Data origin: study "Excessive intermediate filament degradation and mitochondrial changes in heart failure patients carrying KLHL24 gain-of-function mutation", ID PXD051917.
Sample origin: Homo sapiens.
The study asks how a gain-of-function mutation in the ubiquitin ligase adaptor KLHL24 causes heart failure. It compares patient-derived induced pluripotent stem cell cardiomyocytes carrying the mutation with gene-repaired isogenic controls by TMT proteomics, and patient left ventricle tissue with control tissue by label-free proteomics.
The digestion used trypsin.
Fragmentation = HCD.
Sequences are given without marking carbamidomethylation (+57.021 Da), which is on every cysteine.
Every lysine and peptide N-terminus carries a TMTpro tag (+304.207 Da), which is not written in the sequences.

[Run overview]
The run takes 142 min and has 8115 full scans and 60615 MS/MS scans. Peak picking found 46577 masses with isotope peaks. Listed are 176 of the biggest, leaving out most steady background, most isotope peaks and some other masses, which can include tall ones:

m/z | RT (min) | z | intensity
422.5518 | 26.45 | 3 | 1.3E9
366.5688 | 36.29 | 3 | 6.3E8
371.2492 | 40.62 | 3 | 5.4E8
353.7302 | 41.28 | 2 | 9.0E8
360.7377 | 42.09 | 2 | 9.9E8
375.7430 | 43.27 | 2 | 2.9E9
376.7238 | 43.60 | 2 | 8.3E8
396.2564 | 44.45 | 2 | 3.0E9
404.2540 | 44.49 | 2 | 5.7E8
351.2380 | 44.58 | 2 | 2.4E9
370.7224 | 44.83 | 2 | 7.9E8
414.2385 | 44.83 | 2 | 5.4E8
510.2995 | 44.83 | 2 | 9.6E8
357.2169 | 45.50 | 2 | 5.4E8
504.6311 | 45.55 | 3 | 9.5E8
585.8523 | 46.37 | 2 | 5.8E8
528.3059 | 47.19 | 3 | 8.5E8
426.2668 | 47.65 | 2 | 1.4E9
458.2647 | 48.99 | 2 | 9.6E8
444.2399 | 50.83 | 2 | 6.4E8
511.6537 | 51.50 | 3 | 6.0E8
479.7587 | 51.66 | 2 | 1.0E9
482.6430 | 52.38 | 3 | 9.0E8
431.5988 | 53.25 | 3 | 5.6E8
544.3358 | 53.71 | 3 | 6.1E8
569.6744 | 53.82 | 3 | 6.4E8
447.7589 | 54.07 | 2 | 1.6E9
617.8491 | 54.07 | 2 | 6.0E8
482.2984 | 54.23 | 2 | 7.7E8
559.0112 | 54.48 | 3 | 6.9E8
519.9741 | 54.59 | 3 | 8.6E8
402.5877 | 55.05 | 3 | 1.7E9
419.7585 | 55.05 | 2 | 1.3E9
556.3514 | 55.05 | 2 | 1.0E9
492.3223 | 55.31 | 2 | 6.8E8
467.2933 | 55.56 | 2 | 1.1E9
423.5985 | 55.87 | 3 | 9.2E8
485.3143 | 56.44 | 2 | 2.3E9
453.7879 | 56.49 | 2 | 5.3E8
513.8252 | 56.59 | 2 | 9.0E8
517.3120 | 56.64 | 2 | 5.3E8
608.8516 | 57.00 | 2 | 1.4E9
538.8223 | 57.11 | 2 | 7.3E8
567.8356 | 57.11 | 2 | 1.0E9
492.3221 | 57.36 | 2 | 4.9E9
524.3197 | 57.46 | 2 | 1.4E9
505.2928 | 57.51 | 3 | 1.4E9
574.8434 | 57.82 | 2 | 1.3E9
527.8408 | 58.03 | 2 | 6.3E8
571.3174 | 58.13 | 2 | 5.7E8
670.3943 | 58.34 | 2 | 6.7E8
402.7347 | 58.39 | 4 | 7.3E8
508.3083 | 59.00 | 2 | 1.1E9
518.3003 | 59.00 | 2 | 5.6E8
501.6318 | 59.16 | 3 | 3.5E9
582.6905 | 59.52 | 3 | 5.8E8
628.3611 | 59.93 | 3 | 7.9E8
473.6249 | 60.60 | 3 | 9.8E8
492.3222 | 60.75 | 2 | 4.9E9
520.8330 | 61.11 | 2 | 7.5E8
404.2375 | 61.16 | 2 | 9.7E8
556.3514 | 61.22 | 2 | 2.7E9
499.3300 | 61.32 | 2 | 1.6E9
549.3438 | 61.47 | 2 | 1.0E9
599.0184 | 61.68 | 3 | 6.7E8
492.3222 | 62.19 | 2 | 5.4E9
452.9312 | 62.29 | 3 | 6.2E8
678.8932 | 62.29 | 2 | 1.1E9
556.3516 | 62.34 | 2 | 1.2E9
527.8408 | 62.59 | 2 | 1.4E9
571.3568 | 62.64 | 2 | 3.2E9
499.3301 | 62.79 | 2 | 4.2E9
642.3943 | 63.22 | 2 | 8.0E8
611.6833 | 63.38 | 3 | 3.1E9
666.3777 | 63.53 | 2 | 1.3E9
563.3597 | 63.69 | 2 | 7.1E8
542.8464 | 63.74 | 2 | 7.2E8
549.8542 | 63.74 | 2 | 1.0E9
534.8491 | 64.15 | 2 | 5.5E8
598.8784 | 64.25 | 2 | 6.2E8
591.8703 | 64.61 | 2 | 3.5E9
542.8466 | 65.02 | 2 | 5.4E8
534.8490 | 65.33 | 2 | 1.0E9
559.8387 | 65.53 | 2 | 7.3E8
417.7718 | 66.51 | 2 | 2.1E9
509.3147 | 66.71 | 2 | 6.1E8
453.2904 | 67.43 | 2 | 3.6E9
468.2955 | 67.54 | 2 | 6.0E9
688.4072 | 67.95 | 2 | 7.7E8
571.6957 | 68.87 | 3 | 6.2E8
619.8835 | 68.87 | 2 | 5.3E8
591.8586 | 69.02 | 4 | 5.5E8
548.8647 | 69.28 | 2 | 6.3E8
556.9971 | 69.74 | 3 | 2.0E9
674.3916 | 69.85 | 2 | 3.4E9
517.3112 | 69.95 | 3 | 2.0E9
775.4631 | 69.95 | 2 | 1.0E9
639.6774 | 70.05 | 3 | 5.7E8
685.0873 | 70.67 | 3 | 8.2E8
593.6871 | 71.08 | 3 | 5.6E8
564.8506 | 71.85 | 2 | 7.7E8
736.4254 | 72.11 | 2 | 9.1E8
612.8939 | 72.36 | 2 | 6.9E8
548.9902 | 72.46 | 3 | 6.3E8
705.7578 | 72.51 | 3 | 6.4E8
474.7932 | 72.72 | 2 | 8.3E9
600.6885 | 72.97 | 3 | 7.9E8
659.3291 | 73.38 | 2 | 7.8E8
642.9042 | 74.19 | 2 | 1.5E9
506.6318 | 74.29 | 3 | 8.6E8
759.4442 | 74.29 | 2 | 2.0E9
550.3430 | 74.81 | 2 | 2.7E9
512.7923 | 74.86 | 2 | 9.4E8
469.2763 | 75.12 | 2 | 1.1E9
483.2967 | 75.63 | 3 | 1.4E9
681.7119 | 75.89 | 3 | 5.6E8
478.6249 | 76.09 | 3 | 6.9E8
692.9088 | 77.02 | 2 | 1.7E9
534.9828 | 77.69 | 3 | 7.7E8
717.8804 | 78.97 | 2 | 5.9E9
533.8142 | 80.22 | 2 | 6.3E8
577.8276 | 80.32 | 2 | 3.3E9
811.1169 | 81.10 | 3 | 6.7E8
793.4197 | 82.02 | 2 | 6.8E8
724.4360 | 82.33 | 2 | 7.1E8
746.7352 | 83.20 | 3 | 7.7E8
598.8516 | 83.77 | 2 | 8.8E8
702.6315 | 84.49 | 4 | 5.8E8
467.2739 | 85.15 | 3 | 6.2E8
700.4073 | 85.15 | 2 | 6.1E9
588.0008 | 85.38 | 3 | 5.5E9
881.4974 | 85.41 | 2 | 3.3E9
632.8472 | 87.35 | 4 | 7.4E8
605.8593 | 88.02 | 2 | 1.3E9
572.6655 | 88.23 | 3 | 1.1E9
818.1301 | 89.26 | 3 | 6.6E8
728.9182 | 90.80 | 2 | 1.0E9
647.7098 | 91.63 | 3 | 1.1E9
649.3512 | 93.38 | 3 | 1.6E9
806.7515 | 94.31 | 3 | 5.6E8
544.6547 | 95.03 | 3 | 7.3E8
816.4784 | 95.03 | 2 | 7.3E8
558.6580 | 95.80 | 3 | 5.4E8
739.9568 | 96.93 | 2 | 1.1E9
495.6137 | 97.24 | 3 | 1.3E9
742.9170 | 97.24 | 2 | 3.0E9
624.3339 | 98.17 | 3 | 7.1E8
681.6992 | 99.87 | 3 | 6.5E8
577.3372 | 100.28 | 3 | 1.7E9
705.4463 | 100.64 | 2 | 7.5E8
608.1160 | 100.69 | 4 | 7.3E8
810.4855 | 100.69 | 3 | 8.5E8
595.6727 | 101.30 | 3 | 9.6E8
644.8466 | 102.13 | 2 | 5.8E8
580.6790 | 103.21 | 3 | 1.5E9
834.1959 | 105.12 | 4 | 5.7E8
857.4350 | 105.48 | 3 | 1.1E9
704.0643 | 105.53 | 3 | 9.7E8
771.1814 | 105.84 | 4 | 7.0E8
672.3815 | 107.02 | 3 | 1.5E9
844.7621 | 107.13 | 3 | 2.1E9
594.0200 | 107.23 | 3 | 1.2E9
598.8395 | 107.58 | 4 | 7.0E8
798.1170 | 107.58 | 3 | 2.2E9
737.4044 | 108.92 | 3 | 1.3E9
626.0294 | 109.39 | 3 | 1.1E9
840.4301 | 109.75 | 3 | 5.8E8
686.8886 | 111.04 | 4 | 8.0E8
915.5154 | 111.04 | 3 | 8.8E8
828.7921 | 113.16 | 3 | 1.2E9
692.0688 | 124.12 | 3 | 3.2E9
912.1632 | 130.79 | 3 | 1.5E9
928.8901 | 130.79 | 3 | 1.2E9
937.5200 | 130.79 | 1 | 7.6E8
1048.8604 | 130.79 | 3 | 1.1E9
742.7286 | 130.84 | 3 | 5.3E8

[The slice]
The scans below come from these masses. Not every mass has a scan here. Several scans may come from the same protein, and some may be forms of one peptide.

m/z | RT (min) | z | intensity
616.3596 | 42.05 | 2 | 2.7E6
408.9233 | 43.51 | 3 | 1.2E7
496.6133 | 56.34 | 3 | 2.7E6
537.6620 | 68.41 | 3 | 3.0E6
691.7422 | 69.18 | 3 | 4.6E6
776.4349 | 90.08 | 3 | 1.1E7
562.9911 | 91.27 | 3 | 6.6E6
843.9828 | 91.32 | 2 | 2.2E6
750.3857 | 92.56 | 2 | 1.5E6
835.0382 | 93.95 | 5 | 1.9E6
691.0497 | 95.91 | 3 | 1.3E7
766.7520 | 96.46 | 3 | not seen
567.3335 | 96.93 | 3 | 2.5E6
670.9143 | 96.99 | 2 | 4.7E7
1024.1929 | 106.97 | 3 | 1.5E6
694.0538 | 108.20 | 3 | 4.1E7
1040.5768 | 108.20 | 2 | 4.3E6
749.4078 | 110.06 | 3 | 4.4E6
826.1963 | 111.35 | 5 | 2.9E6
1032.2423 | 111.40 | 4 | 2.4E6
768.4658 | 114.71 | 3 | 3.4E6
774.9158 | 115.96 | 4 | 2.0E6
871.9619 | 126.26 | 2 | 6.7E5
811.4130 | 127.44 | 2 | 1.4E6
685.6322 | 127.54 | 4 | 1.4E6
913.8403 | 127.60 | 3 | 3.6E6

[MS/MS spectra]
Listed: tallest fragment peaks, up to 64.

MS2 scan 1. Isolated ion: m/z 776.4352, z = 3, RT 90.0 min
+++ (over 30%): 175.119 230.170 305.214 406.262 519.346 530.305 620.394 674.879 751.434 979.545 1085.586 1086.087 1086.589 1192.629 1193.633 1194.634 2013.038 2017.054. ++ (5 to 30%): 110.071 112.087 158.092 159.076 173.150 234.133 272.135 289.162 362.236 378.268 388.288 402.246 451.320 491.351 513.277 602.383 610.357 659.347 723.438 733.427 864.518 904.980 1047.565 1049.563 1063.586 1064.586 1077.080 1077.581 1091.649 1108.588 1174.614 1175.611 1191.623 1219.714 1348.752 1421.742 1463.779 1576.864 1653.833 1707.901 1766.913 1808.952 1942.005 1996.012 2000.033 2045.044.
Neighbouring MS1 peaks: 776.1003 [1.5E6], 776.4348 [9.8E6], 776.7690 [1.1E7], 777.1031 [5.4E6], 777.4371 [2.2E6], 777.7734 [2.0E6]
Labelled peaks:
  112.087 immonium R-NH3
  158.092 y(1)-NH3
  175.119 y(1)
  272.135 y(2)-NH3
  289.162 y(2)
  305.214 tag ion
  378.268 a(1)
  402.246 y(3)
  406.262 b(1)
  491.351 a(2)
  513.277 y(4)-NH3
  519.346 b(2)
  530.305 y(4)
  602.383 b(3)-H2O
  610.357 y(7) 2+
  620.394 b(3)
  659.347 y(5)
  674.879 y(8) 2+
  723.438 a(4)
  733.427 b(4)-H2O
  751.434 b(4)
  864.518 b(5)
  904.980 y(12) 2+
  979.545 b(6)
  1091.649 y(6)
  1108.588 b(7)
  1219.714 y(7)
  1348.752 y(8)
  1463.779 y(9)
  1576.864 y(10)
  1707.901 y(11)
  1808.952 y(12)
Peptide candidates:
1) TITMLDEQKEQLNR (almost certain, 99%)
From: Synaptosomal-associated protein 23 (SNAP23, O00161)

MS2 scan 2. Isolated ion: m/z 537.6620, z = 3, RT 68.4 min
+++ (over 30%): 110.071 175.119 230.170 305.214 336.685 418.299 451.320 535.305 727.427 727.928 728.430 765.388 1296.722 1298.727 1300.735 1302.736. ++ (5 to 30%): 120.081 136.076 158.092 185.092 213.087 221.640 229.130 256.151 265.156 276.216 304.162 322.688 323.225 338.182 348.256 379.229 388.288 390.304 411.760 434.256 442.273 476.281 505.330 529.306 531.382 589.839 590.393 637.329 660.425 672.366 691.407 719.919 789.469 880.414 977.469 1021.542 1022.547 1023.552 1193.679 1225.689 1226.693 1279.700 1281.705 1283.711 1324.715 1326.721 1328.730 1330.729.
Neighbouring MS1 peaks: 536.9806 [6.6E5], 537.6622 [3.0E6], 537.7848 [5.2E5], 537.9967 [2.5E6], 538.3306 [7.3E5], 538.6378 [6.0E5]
Labelled peaks:
  305.214 tag ion
  390.304 a(1)
  411.760 y(4) 2+
  418.299 b(1)
  451.320 y(1)
  476.281 y(5) 2+
  531.382 b(2)
  590.393 y(2)-NH3
  660.425 b(3)
  789.469 b(4)
  1193.679 y(7)
Peptide candidates:
1) LIEESQRK (highly likely, 90%)
From: Pinin (PNN, Q9H307)

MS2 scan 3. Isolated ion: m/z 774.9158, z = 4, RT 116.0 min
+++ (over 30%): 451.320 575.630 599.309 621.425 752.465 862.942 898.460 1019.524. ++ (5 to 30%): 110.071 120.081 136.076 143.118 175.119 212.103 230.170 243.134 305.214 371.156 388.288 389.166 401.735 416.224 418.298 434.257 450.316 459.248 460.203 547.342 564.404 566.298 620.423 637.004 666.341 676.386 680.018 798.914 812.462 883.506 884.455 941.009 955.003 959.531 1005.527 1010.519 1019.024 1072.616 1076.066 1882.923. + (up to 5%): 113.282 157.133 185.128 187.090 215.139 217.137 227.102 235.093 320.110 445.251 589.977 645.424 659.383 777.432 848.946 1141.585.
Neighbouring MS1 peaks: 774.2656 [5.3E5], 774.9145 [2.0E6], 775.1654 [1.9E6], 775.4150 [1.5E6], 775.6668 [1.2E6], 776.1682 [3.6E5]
Labelled peaks: none made
Peptide candidates: unknown

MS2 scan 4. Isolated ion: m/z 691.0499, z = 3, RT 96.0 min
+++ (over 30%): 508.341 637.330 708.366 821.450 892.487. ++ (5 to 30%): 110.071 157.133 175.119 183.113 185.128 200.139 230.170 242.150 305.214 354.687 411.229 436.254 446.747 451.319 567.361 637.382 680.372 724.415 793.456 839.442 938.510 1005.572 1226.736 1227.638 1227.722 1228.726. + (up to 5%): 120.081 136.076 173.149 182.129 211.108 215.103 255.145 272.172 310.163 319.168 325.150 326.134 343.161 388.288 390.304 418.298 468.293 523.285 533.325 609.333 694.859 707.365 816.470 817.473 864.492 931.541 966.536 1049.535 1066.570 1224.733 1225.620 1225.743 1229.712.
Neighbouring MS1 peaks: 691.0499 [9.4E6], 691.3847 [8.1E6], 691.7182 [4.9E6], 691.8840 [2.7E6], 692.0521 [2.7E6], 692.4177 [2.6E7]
Labelled peaks:
  157.133 int(AL-CO)
  185.128 int(AL)
  215.103 int(VD)
  242.150 int(IQ)
  305.214 tag ion
  343.161 int(QVD)
  436.254 b(1)
  451.319 y(1)
  508.341 y(2)
  523.285 b(2)
  609.333 a(3)
  637.330 b(3)
  637.382 y(3)
  680.372 a(4)
  708.366 b(4)
  724.415 y(4)
  793.456 a(5)
  821.450 b(5)
  839.442 y(5)
  864.492 a(6)
  892.487 b(6)
  938.510 y(6)
  1005.572 b(7)
  1049.535 y(7)-NH3
  1066.570 y(7)
Peptide candidates:
1) MSNALAIQVDSEGK (almost certain, 99%)
From: SNW domain-containing protein 1 (SNW1, Q13573)

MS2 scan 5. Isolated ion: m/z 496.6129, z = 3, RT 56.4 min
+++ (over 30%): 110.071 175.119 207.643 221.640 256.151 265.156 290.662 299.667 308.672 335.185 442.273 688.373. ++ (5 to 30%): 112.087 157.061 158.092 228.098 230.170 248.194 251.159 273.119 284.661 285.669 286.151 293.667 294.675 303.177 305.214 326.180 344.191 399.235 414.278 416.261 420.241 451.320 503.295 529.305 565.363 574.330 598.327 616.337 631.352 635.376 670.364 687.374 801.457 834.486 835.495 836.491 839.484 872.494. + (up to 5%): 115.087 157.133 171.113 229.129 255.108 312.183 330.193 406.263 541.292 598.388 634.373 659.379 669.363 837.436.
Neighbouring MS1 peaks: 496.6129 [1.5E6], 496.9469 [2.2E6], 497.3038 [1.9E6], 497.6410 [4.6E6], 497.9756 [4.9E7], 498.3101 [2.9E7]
Labelled peaks:
  110.071 immonium H
  112.087 immonium R-NH3
  158.092 y(1)-NH3
  171.113 int(LG)
  175.119 y(1)
  221.640 b(1) 2+
  229.129 y(2)-NH3
  256.151 b(2)-H2O 2+
  265.156 b(2) 2+
  273.119 int(GGAS)
  286.151 y(3)-NH3
  299.667 b(3)-H2O 2+
  303.177 y(3)
  305.214 tag ion
  308.672 b(3) 2+
  335.185 b(4)-H2O 2+
  344.191 b(4) 2+
  399.235 y(4)-NH3
  414.278 a(1)
  416.261 y(4)
  420.241 b(6)-H2O 2+
  442.273 b(1)
  503.295 y(5)
  529.305 b(2)
  574.330 y(6)
  598.327 b(3)-H2O
  616.337 b(3)
  631.352 y(7)
  659.379 a(4)
  669.363 b(4)-H2O
  670.364 y(8)-H2O
  687.374 b(4)
  688.373 y(8)
  801.457 y(9)
  872.494 y(10)
Peptide candidates:
1) HSSALGGASLGAR (almost certain, 99%)
From: N-acetyl-D-glucosamine kinase (NAGK, Q9UJ70)

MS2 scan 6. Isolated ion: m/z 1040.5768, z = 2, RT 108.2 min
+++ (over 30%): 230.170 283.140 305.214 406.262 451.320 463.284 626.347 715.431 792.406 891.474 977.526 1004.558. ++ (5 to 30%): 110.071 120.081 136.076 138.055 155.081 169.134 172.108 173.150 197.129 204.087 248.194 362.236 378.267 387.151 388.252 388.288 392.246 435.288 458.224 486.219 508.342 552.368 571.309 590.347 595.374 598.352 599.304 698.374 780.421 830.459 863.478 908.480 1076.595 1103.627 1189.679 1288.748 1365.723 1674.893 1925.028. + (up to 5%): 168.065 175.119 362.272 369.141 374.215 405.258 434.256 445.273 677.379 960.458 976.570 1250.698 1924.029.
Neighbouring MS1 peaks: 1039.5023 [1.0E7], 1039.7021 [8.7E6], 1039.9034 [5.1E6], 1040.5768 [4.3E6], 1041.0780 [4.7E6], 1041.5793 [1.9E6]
Labelled peaks:
  120.081 immonium F
  136.076 immonium Y
  305.214 tag ion
  378.267 a(1)
  387.151 int(PSSD)
  406.262 b(1)
  451.320 y(1)
  486.219 int(PSSDV)
  552.368 y(2)
  590.347 b(3)
  599.304 int(PSSDVL)
  677.379 b(4)
  715.431 y(3)
  780.421 y(11)-H2O 2+
  792.406 b(5)
  830.459 y(4)
  863.478 a(6)
  891.474 b(6)
  976.570 a(7)
  977.526 y(5)
  1004.558 b(7)
  1076.595 y(6)
  1103.627 b(8)
  1189.679 y(7)
  1250.698 b(9)
  1288.748 y(8)
  1365.723 b(10)
  1674.893 y(12)
Peptide candidates:
1) TPSSDVLVFDYTK (almost certain, 99%)
From: Histone-binding protein RBBP4 (RBBP4, Q09028) (or a close relative)

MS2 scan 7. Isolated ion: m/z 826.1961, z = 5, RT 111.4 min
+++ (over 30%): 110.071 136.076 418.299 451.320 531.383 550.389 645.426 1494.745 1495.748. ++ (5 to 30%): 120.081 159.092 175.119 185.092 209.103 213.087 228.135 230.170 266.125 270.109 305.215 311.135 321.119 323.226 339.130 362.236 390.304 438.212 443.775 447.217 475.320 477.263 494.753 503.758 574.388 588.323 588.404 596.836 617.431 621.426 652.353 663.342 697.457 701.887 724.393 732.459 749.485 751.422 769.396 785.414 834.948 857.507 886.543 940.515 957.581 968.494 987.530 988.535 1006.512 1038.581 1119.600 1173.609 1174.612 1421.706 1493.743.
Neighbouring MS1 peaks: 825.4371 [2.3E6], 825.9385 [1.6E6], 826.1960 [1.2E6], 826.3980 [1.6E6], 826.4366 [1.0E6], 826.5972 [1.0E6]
Labelled peaks:
  110.071 immonium H
  136.076 immonium Y
  159.092 immonium W
  185.092 int(PD-CO)
  209.103 int(AH)
  213.087 int(PD)
  228.135 int(IN)
  266.125 int(HQ)
  270.109 int(PDG)
  305.215 tag ion
  390.304 a(1)
  418.299 b(1)
  443.775 y(5) 2+
  451.320 y(1)
  531.383 b(2)
  550.389 y(2)
  617.431 a(3)
  621.426 y(3)
  645.426 b(3)
  732.459 y(4)-NH3
  749.485 y(4)
  857.507 b(5)
  886.543 y(5)
  957.581 y(6)
  968.494 y(15) 2+
Peptide candidates:
1) LINPDGSESGCGGWGHMMGDEGSAYWIAHQAVK at M+1 (highly likely, 90%)
From: N-acetyl-D-glucosamine kinase (NAGK, Q9UJ70)

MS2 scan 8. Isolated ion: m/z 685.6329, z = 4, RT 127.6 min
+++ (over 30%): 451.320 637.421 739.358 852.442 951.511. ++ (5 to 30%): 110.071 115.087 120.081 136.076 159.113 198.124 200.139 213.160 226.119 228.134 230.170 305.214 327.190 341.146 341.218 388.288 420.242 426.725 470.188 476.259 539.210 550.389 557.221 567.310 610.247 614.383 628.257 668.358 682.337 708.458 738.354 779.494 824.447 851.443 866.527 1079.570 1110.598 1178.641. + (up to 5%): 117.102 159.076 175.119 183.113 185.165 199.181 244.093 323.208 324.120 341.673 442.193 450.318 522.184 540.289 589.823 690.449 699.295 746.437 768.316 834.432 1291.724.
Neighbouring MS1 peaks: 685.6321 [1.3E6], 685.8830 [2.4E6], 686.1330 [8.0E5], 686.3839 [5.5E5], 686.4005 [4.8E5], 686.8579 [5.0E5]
Labelled peaks:
  120.081 immonium F
  159.076 int(SA)
  185.165 int(LV-CO)
  198.124 int(PQ-CO)
  200.139 int(VQ-CO)
  213.160 int(LV)
  226.119 int(PQ)
  228.134 int(VQ)
  244.093 int(QD)
  305.214 tag ion
  341.146 int(PQD)
  341.218 int(LVQ)
  420.242 b(1)
  451.320 y(1)
  470.188 int(PQDE)
  550.389 y(2)
  557.221 int(PQDES)
  567.310 b(2)
  628.257 int(PQDESA)
  637.421 y(3)
  668.358 y(10) 2+
  682.337 b(3)
  690.449 y(4)-H2O
  708.458 y(4)
  739.358 b(4)
  779.494 y(5)
  824.447 a(5)
  834.432 b(5)-H2O
  852.442 b(5)
  866.527 y(6)
  951.511 b(6)
  1079.570 b(7)
  1110.598 y(8)
  1178.641 b(8)
  1291.724 b(9)
Peptide candidates:
1) DFDGLVQVIIPQDESAASVK (almost certain, 99%)
From: Aspartate--tRNA ligase, mitochondrial (DARS2, Q6PI48)

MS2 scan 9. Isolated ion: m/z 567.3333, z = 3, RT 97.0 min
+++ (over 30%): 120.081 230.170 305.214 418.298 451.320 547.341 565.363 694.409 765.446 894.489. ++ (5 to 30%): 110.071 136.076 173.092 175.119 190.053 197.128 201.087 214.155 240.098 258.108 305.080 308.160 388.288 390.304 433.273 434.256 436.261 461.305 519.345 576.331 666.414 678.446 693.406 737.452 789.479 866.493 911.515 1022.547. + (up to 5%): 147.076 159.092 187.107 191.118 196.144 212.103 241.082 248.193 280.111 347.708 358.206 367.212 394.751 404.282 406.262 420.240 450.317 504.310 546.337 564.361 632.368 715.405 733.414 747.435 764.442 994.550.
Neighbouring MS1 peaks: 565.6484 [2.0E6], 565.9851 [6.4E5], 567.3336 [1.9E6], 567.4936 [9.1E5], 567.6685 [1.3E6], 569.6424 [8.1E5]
Labelled peaks:
  120.081 immonium F
  173.092 int(AE-CO)
  201.087 int(AE)
  240.098 int(EQ-H2O)
  258.108 int(EQ)
  305.214 tag ion
  390.304 a(1)
  418.298 b(1)
  451.320 y(1)
  519.345 a(2)
  547.341 b(2)
  565.363 y(2)
  666.414 a(3)
  678.446 y(3)
  694.409 b(3)
  737.452 a(4)
  747.435 b(4)-H2O
  765.446 b(4)
  789.479 y(4)-NH3
  866.493 a(5)
  894.489 b(5)
  994.550 a(6)
  1022.547 b(6)
Peptide candidates:
1) IEFAEQINK (almost certain, 99%)
From: Pinin (PNN, Q9H307)

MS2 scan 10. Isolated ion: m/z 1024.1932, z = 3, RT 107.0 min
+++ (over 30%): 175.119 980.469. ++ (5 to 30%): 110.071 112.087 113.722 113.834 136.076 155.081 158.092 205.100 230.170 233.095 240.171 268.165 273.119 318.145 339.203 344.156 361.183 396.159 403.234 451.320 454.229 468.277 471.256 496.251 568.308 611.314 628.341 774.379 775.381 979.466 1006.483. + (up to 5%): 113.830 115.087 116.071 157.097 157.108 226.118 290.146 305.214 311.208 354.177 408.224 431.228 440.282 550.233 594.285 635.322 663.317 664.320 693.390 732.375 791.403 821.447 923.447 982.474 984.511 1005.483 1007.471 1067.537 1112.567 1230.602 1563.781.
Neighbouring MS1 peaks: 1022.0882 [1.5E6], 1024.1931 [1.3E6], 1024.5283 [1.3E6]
Labelled peaks:
  110.071 immonium H
  112.087 immonium R-NH3
  136.076 immonium Y
  157.108 y(1)-H2O
  158.092 y(1)-NH3
  175.119 y(1)
  305.214 tag ion
  354.177 int(PQQ)
  440.282 a(1)
  468.277 b(1)
  496.251 y(4)
  693.390 b(3)
  821.447 b(4)
  984.511 b(5)
  1067.537 y(9)
  1112.567 b(6)
  1230.602 y(10)
  1563.781 y(13)
Peptide candidates:
1) YPQQYQPSPLPVHYELLTDGYTR at M+1 (highly likely, 90%)
From: Putative RNA-binding protein 15B (RBM15B, Q8NDT2)

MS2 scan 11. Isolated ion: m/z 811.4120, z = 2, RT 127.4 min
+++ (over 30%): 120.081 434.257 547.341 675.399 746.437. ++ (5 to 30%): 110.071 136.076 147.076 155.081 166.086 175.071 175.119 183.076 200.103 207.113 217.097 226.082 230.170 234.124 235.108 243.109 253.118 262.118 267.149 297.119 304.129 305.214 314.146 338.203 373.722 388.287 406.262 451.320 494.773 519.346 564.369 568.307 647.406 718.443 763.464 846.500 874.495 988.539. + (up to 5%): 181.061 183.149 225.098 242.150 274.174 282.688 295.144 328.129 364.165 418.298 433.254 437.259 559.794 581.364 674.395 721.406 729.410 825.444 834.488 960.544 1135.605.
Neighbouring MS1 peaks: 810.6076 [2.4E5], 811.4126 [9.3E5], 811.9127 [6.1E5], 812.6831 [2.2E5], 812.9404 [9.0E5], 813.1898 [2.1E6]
Labelled peaks:
  120.081 immonium F
  147.076 int(SS-CO)
  166.086 y(1)
  175.071 int(SS)
  200.103 int(QA)
  234.124 int(NF-CO)
  235.108 y(2)-H2O
  242.150 int(IQ)
  243.109 int(QN)
  253.118 y(2)
  262.118 int(NF)
  267.149 int(FF-CO)
  295.144 int(FF)
  305.214 tag ion
  314.146 int(AQN)
  406.262 a(1)
  434.257 b(1)
  519.346 a(2)
  547.341 b(2)
  647.406 a(3)
  675.399 b(3)
  718.443 a(4)
  729.410 b(4)-NH3
  746.437 b(4)
  846.500 a(5)
  874.495 b(5)
  960.544 a(6)
  988.539 b(6)
  1135.605 b(7)
Peptide candidates:
1) EIQAQNFFSSF (almost certain, 99%)
From: N-acetyl-D-glucosamine kinase (NAGK, Q9UJ70)

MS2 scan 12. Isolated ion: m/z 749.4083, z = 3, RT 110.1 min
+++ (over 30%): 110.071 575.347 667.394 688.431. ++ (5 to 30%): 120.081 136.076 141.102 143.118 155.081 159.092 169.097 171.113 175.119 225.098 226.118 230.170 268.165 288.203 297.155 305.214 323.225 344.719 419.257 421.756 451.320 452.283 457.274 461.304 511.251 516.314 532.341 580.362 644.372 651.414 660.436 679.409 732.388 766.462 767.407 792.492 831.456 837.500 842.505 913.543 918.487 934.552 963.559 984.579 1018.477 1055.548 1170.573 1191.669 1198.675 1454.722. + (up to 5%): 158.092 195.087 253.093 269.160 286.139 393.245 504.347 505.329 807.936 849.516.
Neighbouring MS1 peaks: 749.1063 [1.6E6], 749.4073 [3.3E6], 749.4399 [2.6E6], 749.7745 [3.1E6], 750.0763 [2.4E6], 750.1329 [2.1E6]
Labelled peaks:
  110.071 immonium H
  120.081 immonium F
  158.092 y(1)-NH3
  175.119 y(1)
  288.203 y(2)
  305.214 tag ion
  419.257 b(1)
  504.347 a(2)
  516.314 y(4)
  532.341 b(2)
  651.414 a(3)
  679.409 b(3)
  732.388 y(6)
  792.492 b(4)
  831.456 y(7)
  849.516 b(5)
  918.487 y(8)
  963.559 b(6)
  1055.548 y(9)
  1170.573 y(10)
  1191.669 b(8)
  1454.722 y(13)
Peptide candidates:
1) NLFIGNLDHSVSEVELR (almost certain, 99%)
From: Putative RNA-binding protein 15B (RBM15B, Q8NDT2)
Likely also present: GVNLPGAAVDLPAVSEK (3+, m/z 749.11): y(1) 451.320, b(2) 461.304, b(3) 575.347, y(2) 580.362, y(3) 667.394, b(4) 688.431, y(4) 766.462, y(5) 837.500, b(6) 842.505, b(7) 913.543, y(6) 934.552, b(8) 984.579, b(10) 1198.675

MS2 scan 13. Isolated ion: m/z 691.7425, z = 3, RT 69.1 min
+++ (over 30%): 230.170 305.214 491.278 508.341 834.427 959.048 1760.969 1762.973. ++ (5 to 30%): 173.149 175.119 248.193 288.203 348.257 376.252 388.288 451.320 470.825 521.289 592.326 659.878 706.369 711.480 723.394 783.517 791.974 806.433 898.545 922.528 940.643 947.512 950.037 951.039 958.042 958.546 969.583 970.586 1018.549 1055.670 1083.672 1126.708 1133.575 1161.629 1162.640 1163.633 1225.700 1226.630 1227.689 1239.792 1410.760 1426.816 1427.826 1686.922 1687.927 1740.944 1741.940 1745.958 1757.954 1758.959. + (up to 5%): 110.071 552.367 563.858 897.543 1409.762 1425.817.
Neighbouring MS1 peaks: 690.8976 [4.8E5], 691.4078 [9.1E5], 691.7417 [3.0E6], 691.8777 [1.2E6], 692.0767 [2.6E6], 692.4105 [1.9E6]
Labelled peaks:
  305.214 tag ion
  348.257 a(1)
  376.252 b(1)
  451.320 y(1)
  470.825 y(3) 2+
  491.278 b(2)
  508.341 y(2)
  563.858 y(5) 2+
  592.326 b(3)
  706.369 b(4)
  791.974 y(9) 2+
  806.433 a(5)
  834.427 b(5)
  940.643 y(3)
  947.512 b(6)
  1018.549 b(7)
  1055.670 y(4)
  1126.708 y(5)
  1133.575 b(8)
  1239.792 y(6)
Peptide candidates:
1) ADTNQLADKGK (almost certain, 99%)
From: Trans-Golgi network integral membrane protein 2 (TGOLN2, O43493)

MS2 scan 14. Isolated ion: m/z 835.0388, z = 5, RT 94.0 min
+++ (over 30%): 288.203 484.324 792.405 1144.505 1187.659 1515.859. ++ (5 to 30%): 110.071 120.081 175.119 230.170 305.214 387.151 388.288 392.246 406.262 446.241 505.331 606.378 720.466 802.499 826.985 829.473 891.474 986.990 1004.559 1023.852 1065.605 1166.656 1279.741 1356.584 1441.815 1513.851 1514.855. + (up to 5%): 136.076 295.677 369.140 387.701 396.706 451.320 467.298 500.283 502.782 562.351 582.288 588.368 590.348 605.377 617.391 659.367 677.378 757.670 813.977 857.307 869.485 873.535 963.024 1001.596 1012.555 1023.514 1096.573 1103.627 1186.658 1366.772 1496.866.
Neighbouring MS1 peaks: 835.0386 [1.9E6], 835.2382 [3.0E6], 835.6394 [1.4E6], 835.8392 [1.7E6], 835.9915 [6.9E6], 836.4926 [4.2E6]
Relative to scan 6, this peptide measures about 2091.02 Da heavier. Shared peaks include that scan's b(1), b(3), b(4), b(5), b(6), b(7) and b(8).
Labelled peaks:
  110.071 immonium H
  120.081 immonium F
  136.076 immonium Y
  175.119 y(1)
  288.203 y(2)
  305.214 tag ion
  387.151 int(PSSD)
  406.262 b(1)
  500.283 y(4)
  562.351 a(3)
  590.348 b(3)
  617.391 int(PSK)
  659.367 b(4)-H2O
  677.378 b(4)
  792.405 b(5)
  829.473 int(PSKPD)
  891.474 b(6)
  986.990 y(15) 2+
  1004.559 b(7)
  1023.514 y(21) 3+
  1023.852 y(21) 3+ isotope
  1103.627 b(8)
  1144.505 y(10)
  1356.584 y(12)
Peptide candidates:
1) TPSSDVLVFDYTKHPSKPDPSGECNPDLR (highly likely, 90%)
From: Histone-binding protein RBBP4 (RBBP4, Q09028)

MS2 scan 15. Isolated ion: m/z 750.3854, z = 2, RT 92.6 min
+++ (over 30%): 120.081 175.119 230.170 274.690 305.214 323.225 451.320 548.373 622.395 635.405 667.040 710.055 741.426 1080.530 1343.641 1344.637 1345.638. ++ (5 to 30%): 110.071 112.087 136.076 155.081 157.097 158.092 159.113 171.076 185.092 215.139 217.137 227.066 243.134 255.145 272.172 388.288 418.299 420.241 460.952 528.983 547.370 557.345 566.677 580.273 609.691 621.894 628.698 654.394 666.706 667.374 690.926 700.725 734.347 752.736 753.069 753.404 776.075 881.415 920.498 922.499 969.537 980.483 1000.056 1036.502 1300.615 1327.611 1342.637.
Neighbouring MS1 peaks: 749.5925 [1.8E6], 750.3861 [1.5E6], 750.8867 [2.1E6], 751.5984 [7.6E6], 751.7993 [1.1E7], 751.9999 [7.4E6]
Labelled peaks:
  112.087 immonium R-NH3
  120.081 immonium F
  158.092 y(1)-NH3
  175.119 y(1)
  255.145 y(2)-NH3
  272.172 y(2)
  305.214 tag ion
  420.241 b(1)
  580.273 b(2)
  734.347 b(4)
  881.415 b(5)
  920.498 y(8)
  980.483 b(6)
  1080.530 y(9)
Peptide candidates:
1) DCPGFVFTPR (almost certain, 99%)
From: Guanylate cyclase soluble subunit alpha-1 (GUCY1A1, Q02108)

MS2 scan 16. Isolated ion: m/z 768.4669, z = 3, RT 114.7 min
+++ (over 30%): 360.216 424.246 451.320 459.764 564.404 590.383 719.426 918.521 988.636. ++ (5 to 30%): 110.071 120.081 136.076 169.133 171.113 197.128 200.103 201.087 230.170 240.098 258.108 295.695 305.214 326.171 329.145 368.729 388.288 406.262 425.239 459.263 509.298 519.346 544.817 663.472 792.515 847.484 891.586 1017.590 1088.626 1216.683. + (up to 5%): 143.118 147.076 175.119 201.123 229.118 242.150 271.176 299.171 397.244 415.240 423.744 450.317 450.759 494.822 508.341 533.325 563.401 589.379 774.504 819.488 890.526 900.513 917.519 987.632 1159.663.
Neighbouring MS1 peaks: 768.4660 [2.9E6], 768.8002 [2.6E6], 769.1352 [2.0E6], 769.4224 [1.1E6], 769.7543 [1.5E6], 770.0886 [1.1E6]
Labelled peaks:
  143.118 int(AV-CO)
  169.133 int(VP-CO)
  171.113 int(AV)
  197.128 int(VP)
  200.103 int(QA)
  201.087 int(AE)
  201.123 int(VE-CO)
  229.118 int(VE)
  240.098 int(EQ-H2O)
  242.150 int(AVA)
  258.108 int(EQ)
  299.171 int(QAV)
  305.214 tag ion
  326.171 int(PVE)
  329.145 int(AEQ)
  406.262 b(1)
  425.239 int(VPVE)
  451.320 y(1)
  494.822 y(6) 2+
  519.346 b(2)
  564.404 y(2)
  590.383 b(3)
  663.472 y(3)
  719.426 b(4)
  774.504 y(4)-H2O
  792.515 y(4)
  819.488 a(5)
  847.484 b(5)
  890.526 a(6)
  891.586 y(5)
  900.513 b(6)-H2O
  918.521 b(6)
  988.636 y(6)
  1017.590 b(7)
  1088.626 b(8)
  1159.663 b(9)
  1216.683 b(10)
Peptide candidates:
1) TIAEQAVAAGVPVEVIK (almost certain, 99%)
From: Guanylate cyclase soluble subunit alpha-1 (GUCY1A1, Q02108)

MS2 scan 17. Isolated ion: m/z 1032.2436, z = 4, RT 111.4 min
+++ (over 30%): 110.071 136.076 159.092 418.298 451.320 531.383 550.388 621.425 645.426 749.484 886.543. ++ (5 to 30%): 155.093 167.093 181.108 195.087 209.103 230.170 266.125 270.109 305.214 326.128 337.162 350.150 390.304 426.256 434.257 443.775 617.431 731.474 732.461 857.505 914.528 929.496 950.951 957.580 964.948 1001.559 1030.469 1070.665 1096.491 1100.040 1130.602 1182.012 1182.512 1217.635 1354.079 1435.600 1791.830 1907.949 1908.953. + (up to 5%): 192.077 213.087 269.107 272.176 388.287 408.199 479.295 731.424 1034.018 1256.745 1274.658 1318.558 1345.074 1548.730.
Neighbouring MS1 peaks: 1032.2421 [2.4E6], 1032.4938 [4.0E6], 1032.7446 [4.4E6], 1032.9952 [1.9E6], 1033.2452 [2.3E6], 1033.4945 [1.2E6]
Labelled peaks:
  110.071 immonium H
  136.076 immonium Y
  159.092 immonium W
  167.093 int(GH-CO)
  181.108 int(AH-CO)
  195.087 int(GH)
  209.103 int(AH)
  213.087 int(PD)
  266.125 int(HQ)
  269.107 int(HM)
  270.109 int(PDG)
  305.214 tag ion
  326.128 int(GHM)
  337.162 int(AHQ)
  350.150 int(YW)
  390.304 a(1)
  408.199 int(AHQA)
  418.298 b(1)
  443.775 y(5) 2+
  451.320 y(1)
  479.295 y(6) 2+
  531.383 b(2)
  550.388 y(2)
  617.431 a(3)
  621.425 y(3)
  645.426 b(3)
  731.474 y(4)-H2O
  732.461 y(4)-NH3
  749.484 y(4)
  857.505 b(5)
  886.543 y(5)
  914.528 b(6)
  957.580 y(6)
  964.948 b(16) 2+
  1001.559 b(7)
  1030.469 b(17) 2+
  1034.018 y(16) 2+
  1070.665 y(7)
  1130.602 b(8)
  1182.012 b(20) 2+
  1182.512 b(20) 2+ isotope
  1217.635 b(9)
  1256.745 y(8)
  1274.658 b(10)
  1318.558 b(23) 2+
  1345.074 b(24)-H2O 2+
  1354.079 b(24) 2+
  1435.600 b(25) 2+
  1548.730 b(13)
  1791.830 b(15)
Peptide candidates:
1) LINPDGSESGCGGWGHMMGDEGSAYWIAHQAVK (almost certain, 99%)
From: N-acetyl-D-glucosamine kinase (NAGK, Q9UJ70)

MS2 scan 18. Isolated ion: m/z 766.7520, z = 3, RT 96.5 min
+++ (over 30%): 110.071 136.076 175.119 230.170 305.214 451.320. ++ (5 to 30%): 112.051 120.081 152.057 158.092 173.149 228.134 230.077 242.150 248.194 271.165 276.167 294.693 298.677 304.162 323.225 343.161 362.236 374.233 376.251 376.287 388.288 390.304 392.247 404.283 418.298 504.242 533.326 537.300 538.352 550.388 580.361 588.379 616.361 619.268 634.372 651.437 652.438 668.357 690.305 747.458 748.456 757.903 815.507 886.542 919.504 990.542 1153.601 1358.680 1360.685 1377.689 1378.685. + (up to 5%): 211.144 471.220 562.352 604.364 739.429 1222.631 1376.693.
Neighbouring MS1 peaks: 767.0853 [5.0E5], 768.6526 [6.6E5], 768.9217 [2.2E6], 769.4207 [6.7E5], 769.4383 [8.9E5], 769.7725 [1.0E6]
Labelled peaks:
  110.071 immonium H
  136.076 immonium Y
  228.134 int(VAG)
  294.693 y(2) 2+
  305.214 tag ion
  376.287 a(1)
  404.283 b(1)
  451.320 y(1)
  533.326 b(2)
  588.379 y(2)
  616.361 b(3)-H2O
  634.372 b(3)
  747.458 b(4)
  815.507 y(5)
  886.542 y(6)
  919.504 b(6)
  990.542 b(7)
  1153.601 b(8)
Peptide candidates:
1) VETIGDAYCVAGGLHK (almost certain, 99%)
From: Guanylate cyclase soluble subunit alpha-1 (GUCY1A1, Q02108)

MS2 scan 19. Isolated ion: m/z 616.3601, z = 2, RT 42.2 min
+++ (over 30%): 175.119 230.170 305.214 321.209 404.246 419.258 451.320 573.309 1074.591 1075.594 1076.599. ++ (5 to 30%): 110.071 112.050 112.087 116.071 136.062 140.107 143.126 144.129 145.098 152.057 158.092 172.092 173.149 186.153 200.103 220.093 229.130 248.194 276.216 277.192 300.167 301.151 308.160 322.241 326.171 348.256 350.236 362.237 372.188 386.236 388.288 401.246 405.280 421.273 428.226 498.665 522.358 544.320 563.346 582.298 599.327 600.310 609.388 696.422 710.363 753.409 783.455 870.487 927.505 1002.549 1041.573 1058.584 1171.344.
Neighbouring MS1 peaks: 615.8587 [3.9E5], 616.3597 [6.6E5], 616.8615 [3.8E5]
Labelled peaks:
  305.214 tag ion
  362.237 b(1)
  421.273 a(2)
  451.320 y(1)
  522.358 y(2)
  609.388 y(3)
  696.422 y(4)
  710.363 b(5)
  783.455 y(5)
  870.487 y(6)
Peptide candidates:
1) GSSSSAK (highly likely, 90%)
From: Putative RNA-binding protein 15B (RBM15B, Q8NDT2)

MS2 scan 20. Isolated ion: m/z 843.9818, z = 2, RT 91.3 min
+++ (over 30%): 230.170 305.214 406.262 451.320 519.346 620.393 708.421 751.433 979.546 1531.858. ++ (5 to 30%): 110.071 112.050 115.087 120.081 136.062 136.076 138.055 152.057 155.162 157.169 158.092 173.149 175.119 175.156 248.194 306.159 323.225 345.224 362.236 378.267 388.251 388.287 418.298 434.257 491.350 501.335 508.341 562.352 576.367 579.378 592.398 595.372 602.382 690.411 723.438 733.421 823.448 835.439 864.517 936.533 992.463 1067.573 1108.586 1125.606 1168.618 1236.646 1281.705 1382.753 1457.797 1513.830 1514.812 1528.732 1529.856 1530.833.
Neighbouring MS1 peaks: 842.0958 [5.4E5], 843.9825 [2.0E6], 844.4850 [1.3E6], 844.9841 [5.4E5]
Relative to scan 1, this peptide measures about 640.33 Da lighter. Recurring here: scan 1's b(1), b(2), b(3), b(4), b(5), b(6) and b(7). Shifted by that mass: that scan's y(6) to 451.320 (y(1) here), y(7) to 579.378 (y(2) here), y(8) to 708.421 (y(3) here), y(9) to 823.448 (y(4) here), y(10) to 936.533 (y(5) here).
Labelled peaks:
  305.214 tag ion
  378.267 a(1)
  406.262 b(1)
  451.320 y(1)
  491.350 a(2)
  501.335 b(2)-H2O
  519.346 b(2)
  562.352 y(2)-NH3
  579.378 y(2)
  592.398 a(3)
  602.382 b(3)-H2O
  620.393 b(3)
  690.411 y(3)-H2O
  708.421 y(3)
  723.438 a(4)
  733.421 b(4)-H2O
  751.433 b(4)
  823.448 y(4)
  864.517 b(5)
  936.533 y(5)
  979.546 b(6)
  1067.573 y(6)
  1108.586 b(7)
  1168.618 y(7)
  1236.646 b(8)
  1281.705 y(8)
Peptide candidates:
1) TITMLDEQK (almost certain, 99%)
From: Synaptosomal-associated protein 23 (SNAP23, O00161)

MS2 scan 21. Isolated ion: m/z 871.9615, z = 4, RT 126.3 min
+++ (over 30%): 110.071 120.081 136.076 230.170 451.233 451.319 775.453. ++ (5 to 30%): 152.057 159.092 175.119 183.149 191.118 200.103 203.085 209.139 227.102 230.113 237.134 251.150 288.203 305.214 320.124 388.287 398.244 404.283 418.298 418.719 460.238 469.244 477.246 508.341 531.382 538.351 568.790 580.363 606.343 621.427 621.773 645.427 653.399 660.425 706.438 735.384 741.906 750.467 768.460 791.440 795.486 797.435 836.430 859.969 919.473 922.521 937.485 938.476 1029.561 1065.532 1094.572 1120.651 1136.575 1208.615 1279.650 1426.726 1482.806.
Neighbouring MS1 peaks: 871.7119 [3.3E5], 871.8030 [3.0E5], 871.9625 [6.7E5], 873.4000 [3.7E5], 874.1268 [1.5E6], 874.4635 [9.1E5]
Labelled peaks:
  110.071 immonium H
  120.081 immonium F
  136.076 immonium Y
  200.103 int(AQ)
  209.139 int(HV-CO)
  227.102 int(PE)
  237.134 int(HV)
  251.150 int(IH)
  305.214 tag ion
  320.124 int(DFG)
  398.244 y(4) 2+
  418.298 b(1)
  451.319 y(1)
  477.246 int(PEIH)
  531.382 b(2)
  660.425 b(3)
  741.906 y(10) 2+
  775.453 b(4)
  791.440 y(11) 2+
  795.486 y(4)
  797.435 y(19) 3+
  859.969 y(12) 2+
  922.521 b(5)
  1029.561 y(15) 2+
  1094.572 b(7)
  1120.651 y(7)
  1208.615 b(9)
  1279.650 b(10)
  1426.726 b(11)
  1482.806 y(10)
Peptide candidates:
1) LLEDFGDGGAFPEIHVAQYPLDMGRK at M+1 (almost certain, 99%)
From: SNW domain-containing protein 1 (SNW1, Q13573)

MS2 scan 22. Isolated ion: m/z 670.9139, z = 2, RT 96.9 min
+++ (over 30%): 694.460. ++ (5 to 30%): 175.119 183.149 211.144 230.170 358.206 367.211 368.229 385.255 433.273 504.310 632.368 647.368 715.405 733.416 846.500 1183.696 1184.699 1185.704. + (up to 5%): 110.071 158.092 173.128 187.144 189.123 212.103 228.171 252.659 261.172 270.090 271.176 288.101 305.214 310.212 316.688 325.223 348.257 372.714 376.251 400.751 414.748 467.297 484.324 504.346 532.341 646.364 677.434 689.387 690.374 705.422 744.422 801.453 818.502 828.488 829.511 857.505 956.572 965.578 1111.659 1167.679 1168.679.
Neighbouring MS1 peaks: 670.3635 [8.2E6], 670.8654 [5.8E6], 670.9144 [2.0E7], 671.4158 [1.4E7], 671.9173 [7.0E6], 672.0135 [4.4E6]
Labelled peaks:
  158.092 y(1)-NH3
  175.119 y(1)
  183.149 int(PL-CO)
  211.144 int(PL)
  271.176 y(2)-NH3
  305.214 tag ion
  310.212 int(PLV)
  348.257 a(1)
  368.229 y(3)-NH3
  376.251 b(1)
  385.255 y(3)
  433.273 b(2)
  467.297 y(4)-NH3
  484.324 y(4)
  504.346 a(3)
  532.341 b(3)
  647.368 b(4)
  677.434 y(6)-NH3
  694.460 y(6)
  744.422 b(5)
  829.511 a(6)
  857.505 b(6)
  956.572 b(7)
  965.578 y(9)
Peptide candidates:
1) AGVDPLVPLR (almost certain, 99%)
From: N-acetyl-D-glucosamine kinase (NAGK, Q9UJ70)

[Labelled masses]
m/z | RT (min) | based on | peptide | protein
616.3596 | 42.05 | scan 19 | GSSSSAK | RBM15B
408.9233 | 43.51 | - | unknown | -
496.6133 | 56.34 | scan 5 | HSSALGGASLGAR | NAGK
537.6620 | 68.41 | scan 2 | LIEESQRK | PNN
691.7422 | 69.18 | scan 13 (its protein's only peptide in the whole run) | ADTNQLADKGK | TGOLN2 (rests on one peptide)
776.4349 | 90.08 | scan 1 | TITMLDEQKEQLNR | SNAP23
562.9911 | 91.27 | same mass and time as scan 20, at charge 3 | TITMLDEQK | SNAP23
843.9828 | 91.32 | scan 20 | TITMLDEQK | SNAP23
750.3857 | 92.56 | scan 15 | DCPGFVFTPR | GUCY1A1
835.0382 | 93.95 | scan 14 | TPSSDVLVFDYTKHPSKPDPSGECNPDLR | RBBP4
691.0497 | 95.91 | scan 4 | MSNALAIQVDSEGK | SNW1
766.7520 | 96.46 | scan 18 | VETIGDAYCVAGGLHK | GUCY1A1
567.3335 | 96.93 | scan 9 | IEFAEQINK | PNN
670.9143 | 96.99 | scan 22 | AGVDPLVPLR | NAGK
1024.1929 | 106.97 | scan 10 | YPQQYQPSPLPVHYELLTDGYTR at M+1 | RBM15B
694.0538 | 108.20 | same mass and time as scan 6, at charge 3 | TPSSDVLVFDYTK | RBBP4 (or a close relative)
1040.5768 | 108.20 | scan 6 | TPSSDVLVFDYTK | RBBP4 (or a close relative)
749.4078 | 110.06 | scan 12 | NLFIGNLDHSVSEVELR | RBM15B
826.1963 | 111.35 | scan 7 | LINPDGSESGCGGWGHMMGDEGSAYWIAHQAVK at M+1 | NAGK
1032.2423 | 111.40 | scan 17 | LINPDGSESGCGGWGHMMGDEGSAYWIAHQAVK | NAGK
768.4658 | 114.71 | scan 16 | TIAEQAVAAGVPVEVIK | GUCY1A1
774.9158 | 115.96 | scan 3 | unknown | -
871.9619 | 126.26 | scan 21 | LLEDFGDGGAFPEIHVAQYPLDMGRK at M+1 | SNW1
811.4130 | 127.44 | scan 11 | EIQAQNFFSSF | NAGK
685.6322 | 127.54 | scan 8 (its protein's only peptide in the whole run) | DFDGLVQVIIPQDESAASVK | DARS2 (rests on one peptide)
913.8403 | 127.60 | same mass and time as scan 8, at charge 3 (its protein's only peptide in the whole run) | DFDGLVQVIIPQDESAASVK | DARS2 (rests on one peptide)

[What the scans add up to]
- Scans 1 and 20: 2 peptides of Synaptosomal-associated protein 23 (SNAP23, O00161). These scans cover residues 41-54 of its 211 residues.
- Scans 2 and 9: 2 peptides of Pinin (PNN, Q9H307). These scans cover residues 255-262 and 272-280 of its 717 residues.
- Scans 4 and 21: 2 peptides of SNW domain-containing protein 1 (SNW1, Q13573). These scans cover residues 54-79 and 82-95 of its 536 residues.
- Scans 5, 7, 11, 17 and 22: 4 peptides of N-acetyl-D-glucosamine kinase (NAGK, Q9UJ70). These scans cover residues 60-69, 133-165, 292-302 and 309-321 of its 344 residues.
- Scans 6 and 14: 2 peptides of Histone-binding protein RBBP4 (RBBP4, Q09028). These scans cover residues 144-172 of its 425 residues. 1 of the peptides could also come from a close relative.
- Scans 10, 12 and 19: 3 peptides of Putative RNA-binding protein 15B (RBM15B, Q8NDT2). These scans cover residues 15-21, 338-354 and 497-519 of its 890 residues.
- Scans 15, 16 and 18: 3 peptides of Guanylate cyclase soluble subunit alpha-1 (GUCY1A1, Q02108). These scans cover residues 117-133, 525-540 and 628-637 of its 690 residues.